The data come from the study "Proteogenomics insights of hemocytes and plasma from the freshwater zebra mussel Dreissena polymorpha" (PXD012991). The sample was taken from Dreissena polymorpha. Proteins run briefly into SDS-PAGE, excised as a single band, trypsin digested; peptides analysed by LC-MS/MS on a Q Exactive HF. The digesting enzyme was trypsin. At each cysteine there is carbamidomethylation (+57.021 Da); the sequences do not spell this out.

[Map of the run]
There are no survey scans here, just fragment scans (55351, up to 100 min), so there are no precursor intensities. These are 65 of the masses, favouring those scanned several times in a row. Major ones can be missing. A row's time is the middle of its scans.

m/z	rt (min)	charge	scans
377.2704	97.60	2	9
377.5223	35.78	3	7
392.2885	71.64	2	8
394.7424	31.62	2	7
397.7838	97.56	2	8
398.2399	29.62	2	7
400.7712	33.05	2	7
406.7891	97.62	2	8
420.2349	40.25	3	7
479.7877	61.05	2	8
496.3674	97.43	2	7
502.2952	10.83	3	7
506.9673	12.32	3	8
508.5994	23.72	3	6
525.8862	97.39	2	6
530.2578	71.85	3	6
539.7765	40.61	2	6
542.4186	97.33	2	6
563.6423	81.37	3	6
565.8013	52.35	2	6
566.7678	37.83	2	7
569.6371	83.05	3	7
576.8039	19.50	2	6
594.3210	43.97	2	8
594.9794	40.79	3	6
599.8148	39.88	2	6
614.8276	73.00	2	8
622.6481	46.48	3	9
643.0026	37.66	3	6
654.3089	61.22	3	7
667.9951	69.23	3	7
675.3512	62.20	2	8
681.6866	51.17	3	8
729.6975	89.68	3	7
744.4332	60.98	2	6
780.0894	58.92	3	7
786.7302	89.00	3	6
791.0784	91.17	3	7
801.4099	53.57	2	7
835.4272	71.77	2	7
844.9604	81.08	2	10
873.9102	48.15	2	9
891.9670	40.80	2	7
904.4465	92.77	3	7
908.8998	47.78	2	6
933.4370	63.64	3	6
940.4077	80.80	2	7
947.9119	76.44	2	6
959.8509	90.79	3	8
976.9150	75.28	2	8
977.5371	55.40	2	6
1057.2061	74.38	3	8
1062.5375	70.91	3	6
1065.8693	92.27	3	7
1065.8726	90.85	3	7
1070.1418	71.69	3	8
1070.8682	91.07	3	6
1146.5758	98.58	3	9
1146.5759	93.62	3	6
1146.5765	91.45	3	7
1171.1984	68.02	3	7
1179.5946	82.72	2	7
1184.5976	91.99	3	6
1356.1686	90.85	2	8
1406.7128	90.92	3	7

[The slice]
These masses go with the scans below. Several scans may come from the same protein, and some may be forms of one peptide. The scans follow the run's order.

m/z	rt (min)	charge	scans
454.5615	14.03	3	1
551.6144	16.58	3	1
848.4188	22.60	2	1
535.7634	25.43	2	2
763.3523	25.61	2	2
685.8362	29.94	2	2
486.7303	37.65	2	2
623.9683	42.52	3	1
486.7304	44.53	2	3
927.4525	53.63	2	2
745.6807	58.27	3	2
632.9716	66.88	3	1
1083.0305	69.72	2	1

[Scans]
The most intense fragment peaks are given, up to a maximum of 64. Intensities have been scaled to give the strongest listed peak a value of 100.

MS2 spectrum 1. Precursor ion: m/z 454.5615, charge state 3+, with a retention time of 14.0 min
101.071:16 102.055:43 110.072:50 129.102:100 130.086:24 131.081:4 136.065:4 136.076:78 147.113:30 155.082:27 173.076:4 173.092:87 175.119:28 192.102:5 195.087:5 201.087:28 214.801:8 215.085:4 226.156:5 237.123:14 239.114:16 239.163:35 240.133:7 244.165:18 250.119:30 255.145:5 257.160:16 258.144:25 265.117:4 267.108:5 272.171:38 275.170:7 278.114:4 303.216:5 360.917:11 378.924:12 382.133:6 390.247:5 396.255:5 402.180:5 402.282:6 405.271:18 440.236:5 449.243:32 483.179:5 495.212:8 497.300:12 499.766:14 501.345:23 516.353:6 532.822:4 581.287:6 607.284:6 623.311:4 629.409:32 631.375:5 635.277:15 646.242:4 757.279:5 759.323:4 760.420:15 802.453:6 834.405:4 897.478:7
Rank 1: AEYTHEDLKQK
Estimated confidence: secure
Fragment assignments: imm(Q) (101.071), imm(E) (102.055), imm(H) (110.072), y1-H2O (129.102), y1-NH3 (130.086), imm(Y) (136.076), y1 (147.113), a2 (173.092), b2 (201.087), y2-H2O (257.160), y2-NH3 (258.144), y2 (275.170), internal HED (382.133), internal YTH (402.180), y7-H2O++ (440.236), y7++ (449.243), y8++ (499.766), y4 (516.353), y5 (631.375), y6 (760.420), y7 (897.478)

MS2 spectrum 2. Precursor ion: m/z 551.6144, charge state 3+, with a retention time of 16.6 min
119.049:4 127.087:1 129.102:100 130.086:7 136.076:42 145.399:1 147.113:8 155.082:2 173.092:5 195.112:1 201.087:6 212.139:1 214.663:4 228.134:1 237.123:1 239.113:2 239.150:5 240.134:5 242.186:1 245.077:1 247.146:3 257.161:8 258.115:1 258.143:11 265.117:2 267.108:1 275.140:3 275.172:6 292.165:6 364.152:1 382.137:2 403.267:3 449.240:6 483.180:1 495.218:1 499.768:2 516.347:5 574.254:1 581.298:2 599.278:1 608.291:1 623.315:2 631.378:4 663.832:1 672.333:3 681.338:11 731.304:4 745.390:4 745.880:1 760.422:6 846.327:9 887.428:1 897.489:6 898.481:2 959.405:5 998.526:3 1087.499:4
Against scan 1, the neutral mass is about 291.16 Da heavier. Shared peaks include that scan's y1, y2, y4, y5, y6, y7, y7++ and y8++.
Rank 1: YKAEYTHEDLKQK
Estimated confidence: secure
Fragment assignments: y1-H2O (129.102), y1-NH3 (130.086), imm(Y) (136.076), y1 (147.113), internal AE-CO (173.092), internal AE (201.087), internal YT-CO (237.123), internal TH (239.113), internal LK (242.186), internal ED (245.077), y2-H2O (257.161), y2-NH3 (258.143), internal YT (265.117), internal HE (267.108), b2-NH3 (275.140), y2 (275.172), b2 (292.165), internal AEY (364.152), internal HED (382.137), y3 (403.267), y7++ (449.240), internal THED (483.180), internal HEDL (495.218), y8++ (499.768), y4 (516.347), y9++ (581.298), y5 (631.378), y11-H2O++ (672.333), y11++ (681.338), y12++ (745.390), y6 (760.422), y7 (897.489), y8 (998.526)

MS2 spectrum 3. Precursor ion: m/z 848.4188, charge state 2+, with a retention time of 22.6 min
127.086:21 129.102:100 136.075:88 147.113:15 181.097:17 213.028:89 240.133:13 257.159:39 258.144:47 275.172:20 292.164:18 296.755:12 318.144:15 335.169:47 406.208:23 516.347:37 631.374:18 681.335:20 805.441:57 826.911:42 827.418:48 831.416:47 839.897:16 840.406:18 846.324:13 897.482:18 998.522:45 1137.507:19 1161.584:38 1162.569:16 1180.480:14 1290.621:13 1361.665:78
Compared with scan 2, the neutral mass is about 43.00 Da heavier. Shared peaks include scan 2's y1, y2, y4, y5, y7, y8 and y11++. Moved by the same mass: that scan's b2 to 335.169.
Rank 1: YK[Carbamyl]AEYTHEDLKQK
Estimated confidence: probable
Fragment assignments: y1-H2O (129.102), imm(Y) (136.075), y1 (147.113), y2-H2O (257.159), y2-NH3 (258.144), y2 (275.172), b2-NH3 (318.144), b2 (335.169), b3 (406.208), y4 (516.347), y5 (631.374), y11++ (681.335), p-NH3++ (839.897), p-NH3++ isotope (840.406), y7 (897.482), y8 (998.522), y9 (1161.584), b9 (1180.480), y10 (1290.621), y11 (1361.665)

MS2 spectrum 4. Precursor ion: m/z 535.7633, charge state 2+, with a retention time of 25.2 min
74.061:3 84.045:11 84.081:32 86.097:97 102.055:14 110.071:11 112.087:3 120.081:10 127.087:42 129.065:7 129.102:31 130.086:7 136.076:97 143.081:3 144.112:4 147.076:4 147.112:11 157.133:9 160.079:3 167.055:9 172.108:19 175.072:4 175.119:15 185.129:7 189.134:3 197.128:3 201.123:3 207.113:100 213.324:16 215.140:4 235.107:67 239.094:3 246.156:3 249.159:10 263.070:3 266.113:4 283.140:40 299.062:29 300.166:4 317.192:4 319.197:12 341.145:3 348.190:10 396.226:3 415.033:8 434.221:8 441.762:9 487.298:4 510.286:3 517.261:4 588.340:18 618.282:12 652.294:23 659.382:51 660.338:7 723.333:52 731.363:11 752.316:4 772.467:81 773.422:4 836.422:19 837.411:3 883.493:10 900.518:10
Rank 1: AYIAAM[Oxidation]DTAK
Estimated confidence: secure
Fragment assignments: imm(T) (74.061), imm(K-NH3) (84.081), imm(L/I) (86.097), y1-H2O (129.102), y1-NH3 (130.086), imm(Y) (136.076), internal AA (143.081), y1 (147.112), internal IA-CO (157.133), internal IA (185.129), y2-NH3 (201.123), a2 (207.113), b2 (235.107), internal M[Oxidation]D (263.070), y3 (319.197), b3 (348.190), y4 (434.221), y5-CH4SO (517.261), y6 (652.294), y7 (723.333), y8 (836.422)

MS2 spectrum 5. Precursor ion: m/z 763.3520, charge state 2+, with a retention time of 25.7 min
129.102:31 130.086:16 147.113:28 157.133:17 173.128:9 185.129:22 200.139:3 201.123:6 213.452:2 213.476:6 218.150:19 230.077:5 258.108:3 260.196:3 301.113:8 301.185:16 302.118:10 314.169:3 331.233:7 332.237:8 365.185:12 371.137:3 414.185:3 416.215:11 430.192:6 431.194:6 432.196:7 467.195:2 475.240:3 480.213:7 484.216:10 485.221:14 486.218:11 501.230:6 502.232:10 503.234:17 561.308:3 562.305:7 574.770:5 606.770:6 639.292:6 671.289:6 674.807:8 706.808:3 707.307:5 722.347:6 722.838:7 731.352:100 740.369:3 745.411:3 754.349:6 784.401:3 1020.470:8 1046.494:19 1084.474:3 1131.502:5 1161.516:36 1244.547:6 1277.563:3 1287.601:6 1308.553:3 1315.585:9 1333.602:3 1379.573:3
Rank 1: LAEQGERFDDM[Oxidation]AK
Estimated confidence: secure
Fragment assignments: y1-H2O (129.102), y1-NH3 (130.086), y1 (147.113), a2 (157.133), b2 (185.129), y2-H2O (200.139), y2-NH3 (201.123), y2 (218.150), y3-CH4SO (301.185), b3 (314.169), y3 (365.185), y4-CH4SO (416.215), y4 (480.213), y10-CH4SO++ (574.770), y10++ (606.770), y11-CH4SO++ (639.292), y11++ (671.289), y12-CH4SO++ (674.807), y12++ (706.808), p-CH4SO++ (731.352), p-H2O++ (754.349), b7 (784.401), y9-CH4SO (1020.470), b9 (1046.494), y9 (1084.474), b10 (1161.516), b11-CH4SO (1244.547), b11 (1308.553), b12-CH4SO (1315.585)

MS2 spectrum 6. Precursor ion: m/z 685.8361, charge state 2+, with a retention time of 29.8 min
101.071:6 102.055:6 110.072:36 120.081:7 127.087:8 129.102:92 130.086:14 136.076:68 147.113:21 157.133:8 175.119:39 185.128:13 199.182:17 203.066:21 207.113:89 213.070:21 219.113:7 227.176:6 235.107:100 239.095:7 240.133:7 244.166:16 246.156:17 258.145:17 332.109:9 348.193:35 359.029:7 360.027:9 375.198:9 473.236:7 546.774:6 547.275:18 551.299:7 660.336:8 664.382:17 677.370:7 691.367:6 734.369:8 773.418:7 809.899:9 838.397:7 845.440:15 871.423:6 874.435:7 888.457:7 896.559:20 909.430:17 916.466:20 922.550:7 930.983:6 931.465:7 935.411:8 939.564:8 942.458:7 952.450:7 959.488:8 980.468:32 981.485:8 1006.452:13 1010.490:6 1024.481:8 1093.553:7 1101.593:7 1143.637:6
Rank 1: not identified

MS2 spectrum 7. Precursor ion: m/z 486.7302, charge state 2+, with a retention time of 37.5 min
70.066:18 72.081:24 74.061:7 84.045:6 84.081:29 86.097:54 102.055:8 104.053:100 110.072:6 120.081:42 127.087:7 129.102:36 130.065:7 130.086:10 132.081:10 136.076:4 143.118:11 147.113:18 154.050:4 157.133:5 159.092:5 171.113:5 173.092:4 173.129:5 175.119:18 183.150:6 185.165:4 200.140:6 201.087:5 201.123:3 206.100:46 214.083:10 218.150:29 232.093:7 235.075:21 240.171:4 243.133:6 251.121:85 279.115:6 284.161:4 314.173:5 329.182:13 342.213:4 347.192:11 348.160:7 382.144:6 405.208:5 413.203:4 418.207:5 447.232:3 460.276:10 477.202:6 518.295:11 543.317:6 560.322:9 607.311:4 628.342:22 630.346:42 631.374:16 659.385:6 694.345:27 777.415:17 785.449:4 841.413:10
Rank 1: MFSM[Oxidation]IEAK
Estimated confidence: secure
Fragment assignments: imm(E-H2O) (84.045), imm(K-NH3) (84.081), imm(L/I) (86.097), imm(E) (102.055), imm(M) (104.053), imm(F) (120.081), y1-H2O (129.102), y1-NH3 (130.086), y1 (147.113), internal EA-CO (173.092), y2-H2O (200.140), internal EA (201.087), y2-NH3 (201.123), y2 (218.150), internal SM[Oxidation] (235.075), internal IE (243.133), a2 (251.121), b2 (279.115), internal IEA (314.173), y3-H2O (329.182), y3 (347.192), internal SM[Oxidation]I (348.160), internal FSM[Oxidation] (382.144), y4 (460.276), internal SM[Oxidation]IE (477.202), y5-CH4SO (543.317), y5 (607.311), y6-CH4SO (630.346), y6 (694.345), y7-CH4SO (777.415), y7 (841.413)

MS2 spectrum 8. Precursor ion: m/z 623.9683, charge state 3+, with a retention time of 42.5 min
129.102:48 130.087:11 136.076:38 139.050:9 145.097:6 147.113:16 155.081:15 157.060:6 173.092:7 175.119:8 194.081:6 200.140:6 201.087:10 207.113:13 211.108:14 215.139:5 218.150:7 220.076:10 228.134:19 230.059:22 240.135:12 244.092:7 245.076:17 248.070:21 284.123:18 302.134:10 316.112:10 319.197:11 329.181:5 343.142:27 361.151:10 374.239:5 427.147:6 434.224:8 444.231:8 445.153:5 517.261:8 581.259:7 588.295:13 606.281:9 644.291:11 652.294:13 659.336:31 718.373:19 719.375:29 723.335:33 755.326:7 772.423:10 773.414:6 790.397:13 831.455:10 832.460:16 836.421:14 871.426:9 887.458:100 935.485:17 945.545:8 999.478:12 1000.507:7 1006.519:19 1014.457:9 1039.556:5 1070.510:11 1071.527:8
Compared with scan 4, the neutral mass is about 799.37 Da heavier. The peaks in common include scan 4's y1, y3, y4, y6, y7 and y8.
Rank 1: VQDEAEKAYIAAM[Oxidation]DTAK
Estimated confidence: secure
Fragment assignments: y1-H2O (129.102), y1-NH3 (130.087), imm(Y) (136.076), y1 (147.113), a2 (200.140), b2-NH3 (211.108), y2 (218.150), b2 (228.134), internal DEA (316.112), y3 (319.197), internal AEK (329.181), y4 (434.224), internal DEAE (445.153), y5-CH4SO (517.261), y5 (581.259), y6-CH4SO (588.295), y6 (652.294), y7-CH4SO (659.336), y7 (723.335), y8-CH4SO (772.423), y8 (836.421), b8 (871.426), y9-CH4SO (935.485), y9 (999.478), y10-CH4SO (1006.519), y10 (1070.510)

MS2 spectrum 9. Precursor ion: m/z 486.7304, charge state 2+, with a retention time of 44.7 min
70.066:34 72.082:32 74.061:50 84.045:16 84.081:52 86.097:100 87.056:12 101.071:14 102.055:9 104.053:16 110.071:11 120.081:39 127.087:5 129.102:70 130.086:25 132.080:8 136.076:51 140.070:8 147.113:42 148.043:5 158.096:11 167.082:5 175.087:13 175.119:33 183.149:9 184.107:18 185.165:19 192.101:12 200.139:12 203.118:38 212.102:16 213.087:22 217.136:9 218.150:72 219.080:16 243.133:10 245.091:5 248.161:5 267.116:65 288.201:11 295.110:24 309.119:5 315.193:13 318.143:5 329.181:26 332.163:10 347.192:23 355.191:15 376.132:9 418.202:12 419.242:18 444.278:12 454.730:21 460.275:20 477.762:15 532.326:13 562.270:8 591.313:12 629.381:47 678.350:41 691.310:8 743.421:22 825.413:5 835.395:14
Same precursor as scan 7, but 7 min later. A modification may sit on another residue here, which would move the fragments between the two sites. The peaks in common include scan 7's y1, y2, y3 and y4.
Rank 1: M[Oxidation]FSMIEAK
Estimated confidence: secure
Fragment assignments: imm(E-H2O) (84.045), imm(K-NH3) (84.081), imm(L/I) (86.097), imm(E) (102.055), imm(M) (104.053), imm(F) (120.081), y1-H2O (129.102), y1-NH3 (130.086), y1 (147.113), y2-H2O (200.139), y2 (218.150), a2 (267.116), b2 (295.110), b3-CH4SO (318.143), y3-H2O (329.181), internal SMI (332.163), y3 (347.192), p-CH4SO++ (454.730), y4 (460.275), b5-CH4SO (562.270), y5 (591.313), y6 (678.350), b6-CH4SO (691.310), y7 (825.413)
Looks chimeric with: QTNPLMIR (2+, m/z 486.77): y1 (175.119), y2 (288.201), y3 (419.242), y4 (532.326), y5 (629.381), y6 (743.421)

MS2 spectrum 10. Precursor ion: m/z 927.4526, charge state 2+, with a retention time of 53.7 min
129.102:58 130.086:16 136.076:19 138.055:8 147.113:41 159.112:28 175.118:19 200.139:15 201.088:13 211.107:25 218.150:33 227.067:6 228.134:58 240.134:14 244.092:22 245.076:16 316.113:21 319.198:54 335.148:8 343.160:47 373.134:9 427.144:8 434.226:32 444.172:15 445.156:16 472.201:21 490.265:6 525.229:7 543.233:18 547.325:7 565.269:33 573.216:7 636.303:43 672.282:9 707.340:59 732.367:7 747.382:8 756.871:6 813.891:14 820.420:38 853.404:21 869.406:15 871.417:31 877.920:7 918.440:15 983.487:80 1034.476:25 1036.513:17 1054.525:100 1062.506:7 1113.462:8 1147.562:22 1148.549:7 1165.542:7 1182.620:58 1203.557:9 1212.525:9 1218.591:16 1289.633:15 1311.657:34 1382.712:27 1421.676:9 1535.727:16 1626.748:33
Relative to scan 8, the neutral mass is about 15.99 Da lighter. Shared peaks include scan 8's b2, b8, y1, y2, y3 and y4. Shifted by that mass: that scan's y5 to 565.269, y6 to 636.303, y7 to 707.340, y8 to 820.420, y9 to 983.487.
Rank 1: VQDEAEKAYIAAMDTAK
Estimated confidence: secure
Fragment assignments: y1-H2O (129.102), y1-NH3 (130.086), imm(Y) (136.076), y1 (147.113), a2 (200.139), internal EA (201.088), b2-NH3 (211.107), y2 (218.150), internal DE-H2O (227.067), b2 (228.134), internal QD (244.092), internal DE (245.076), internal DEA (316.113), y3 (319.198), b3 (343.160), internal QDE (373.134), y4 (434.226), internal QDEA (444.172), internal DEAE (445.156), b4 (472.201), b5-H2O (525.229), b5 (543.233), y5 (565.269), y6 (636.303), b6 (672.282), y7 (707.340), y14-H2O++ (747.382), y15++ (813.891), y8 (820.420), b8-H2O (853.404), y16-NH3++ (869.406), b8 (871.417), y16++ (877.920), p-H2O++ (918.440), y9 (983.487), b9 (1034.476), y10-H2O (1036.513), y10 (1054.525), b10 (1147.562), y11 (1182.620), b11 (1218.591), b12 (1289.633), y12 (1311.657), y13 (1382.712), b14 (1535.727), y15 (1626.748)

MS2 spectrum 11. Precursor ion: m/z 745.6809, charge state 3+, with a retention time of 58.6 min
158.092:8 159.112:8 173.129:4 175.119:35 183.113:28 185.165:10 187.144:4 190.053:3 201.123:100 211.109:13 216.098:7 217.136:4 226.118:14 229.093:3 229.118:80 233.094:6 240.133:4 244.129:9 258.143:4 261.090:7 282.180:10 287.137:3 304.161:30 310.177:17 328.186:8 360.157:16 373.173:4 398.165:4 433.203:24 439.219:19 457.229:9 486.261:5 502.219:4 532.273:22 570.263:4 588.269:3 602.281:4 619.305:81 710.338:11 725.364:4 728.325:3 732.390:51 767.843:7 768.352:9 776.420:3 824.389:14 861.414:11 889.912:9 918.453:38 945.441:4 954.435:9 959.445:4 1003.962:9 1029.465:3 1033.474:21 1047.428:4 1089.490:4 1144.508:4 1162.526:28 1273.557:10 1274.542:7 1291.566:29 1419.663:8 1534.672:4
Rank 1: EVVEMLDKEEN[Deamidated]GELSVEER
Estimated confidence: secure
Fragment assignments: y1-NH3 (158.092), y1 (175.119), a2 (201.123), b2-H2O (211.109), b2 (229.118), internal EM-CO (233.094), internal KE-H2O (240.133), internal DK (244.129), internal KE (258.143), internal EM (261.090), y2-NH3 (287.137), y2 (304.161), b3-H2O (310.177), b3 (328.186), internal VEM (360.157), internal DKE (373.173), y3 (433.203), b4-H2O (439.219), b4 (457.229), y4 (532.273), b5-H2O (570.263), b5 (588.269), y5-NH3 (602.281), y5 (619.305), y12++ (710.338), y6 (732.390), y13++ (767.843), y14++ (824.389), y15++ (889.912), y8 (918.453), y16++ (954.435), y17++ (1003.962), y9 (1033.474), y10-H2O (1144.508), y10 (1162.526), y11-H2O (1273.557), y11-NH3 (1274.542), y11 (1291.566), y12 (1419.663), y13 (1534.672)

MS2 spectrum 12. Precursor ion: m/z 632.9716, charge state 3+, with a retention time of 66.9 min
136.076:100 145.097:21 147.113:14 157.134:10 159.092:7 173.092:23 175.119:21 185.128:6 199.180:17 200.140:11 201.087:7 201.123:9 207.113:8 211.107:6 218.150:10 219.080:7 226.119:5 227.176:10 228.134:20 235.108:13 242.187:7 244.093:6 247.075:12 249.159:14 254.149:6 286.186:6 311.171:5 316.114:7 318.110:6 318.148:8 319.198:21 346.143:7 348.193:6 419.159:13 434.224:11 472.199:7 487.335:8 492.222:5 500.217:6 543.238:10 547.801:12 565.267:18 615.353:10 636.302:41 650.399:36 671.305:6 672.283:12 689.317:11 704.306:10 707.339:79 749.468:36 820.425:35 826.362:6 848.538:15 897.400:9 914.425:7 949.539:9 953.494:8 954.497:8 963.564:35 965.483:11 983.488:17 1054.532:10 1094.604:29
Rank 1: unknown

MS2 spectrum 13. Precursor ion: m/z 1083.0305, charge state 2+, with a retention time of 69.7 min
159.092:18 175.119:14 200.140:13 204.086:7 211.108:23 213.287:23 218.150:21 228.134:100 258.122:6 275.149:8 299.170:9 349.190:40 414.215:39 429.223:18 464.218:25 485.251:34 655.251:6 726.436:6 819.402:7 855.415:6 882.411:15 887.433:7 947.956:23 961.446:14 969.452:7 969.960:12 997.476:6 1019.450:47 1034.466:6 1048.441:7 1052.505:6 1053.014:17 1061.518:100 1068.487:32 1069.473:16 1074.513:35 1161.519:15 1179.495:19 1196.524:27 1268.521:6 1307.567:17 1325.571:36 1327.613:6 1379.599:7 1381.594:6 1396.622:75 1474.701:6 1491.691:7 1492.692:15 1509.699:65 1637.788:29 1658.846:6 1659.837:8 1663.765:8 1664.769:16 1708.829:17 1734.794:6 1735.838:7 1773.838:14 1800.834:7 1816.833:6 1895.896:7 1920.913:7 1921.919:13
Rank 1: VQWAK[Carbamyl]LAEQGERFDDMAK
Estimated confidence: probable
Fragment assignments: imm(W) (159.092), a2 (200.140), b2-NH3 (211.108), y2 (218.150), b2 (228.134), internal WA (258.122), y3 (349.190), b3 (414.215), internal WAK[Carbamyl] (429.223), y4 (464.218), b4 (485.251), y7 (882.411), y16++ (969.452), y16++ isotope (969.960), y9 (1068.487), p-NH3++ (1074.513), y10-NH3 (1179.495), y10 (1196.524), y11-H2O (1307.567), y11 (1325.571), y12-NH3 (1379.599), y12 (1396.622), y13-H2O (1491.691), y13-NH3 (1492.692), y13 (1509.699), y14-NH3 (1663.765), y14-NH3 isotope (1664.769), y15-NH3 (1734.794), b15 (1816.833), y16-NH3 (1920.913), y16-NH3 isotope (1921.919)

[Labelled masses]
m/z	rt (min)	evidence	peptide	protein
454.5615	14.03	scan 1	AEYTHEDLKQK	14-3-3 domain-containing protein (A0A9D4IB75)
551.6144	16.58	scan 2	YKAEYTHEDLKQK	14-3-3 domain-containing protein (A0A9D4IB75)
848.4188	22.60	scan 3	YK[Carbamyl]AEYTHEDLKQK	14-3-3 domain-containing protein (A0A9D4IB75)
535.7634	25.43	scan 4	AYIAAM[Oxidation]DTAK	14-3-3 domain-containing protein (A0A9D4IB75)
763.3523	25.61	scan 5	LAEQGERFDDM[Oxidation]AK	14-3-3 domain-containing protein (A0A9D4IB75)
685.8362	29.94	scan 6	unlabelled	-
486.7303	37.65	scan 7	MFSM[Oxidation]IEAK	14-3-3 domain-containing protein (A0A9D4IB75)
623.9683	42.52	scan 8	VQDEAEKAYIAAM[Oxidation]DTAK	14-3-3 domain-containing protein (A0A9D4IB75)
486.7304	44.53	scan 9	M[Oxidation]FSMIEAK	14-3-3 domain-containing protein (A0A9D4IB75)
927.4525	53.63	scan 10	VQDEAEKAYIAAMDTAK	14-3-3 domain-containing protein (A0A9D4IB75)
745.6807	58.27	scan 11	EVVEMLDKEEN[Deamidated]GELSVEER	14-3-3 domain-containing protein (A0A9D4IB75)
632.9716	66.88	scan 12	unlabelled	-
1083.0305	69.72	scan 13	VQWAK[Carbamyl]LAEQGERFDDMAK	14-3-3 domain-containing protein (A0A9D4IB75)

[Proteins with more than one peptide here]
- Scans 1, 2, 3, 4, 5, 7, 8, 9, 10, 11 and 13: 8 peptides of 14-3-3 domain-containing protein (DPMN_189858, A0A9D4IB75). These scans cover residues 8-25, 29-47, 67-74 and 135-164 of its 248 residues.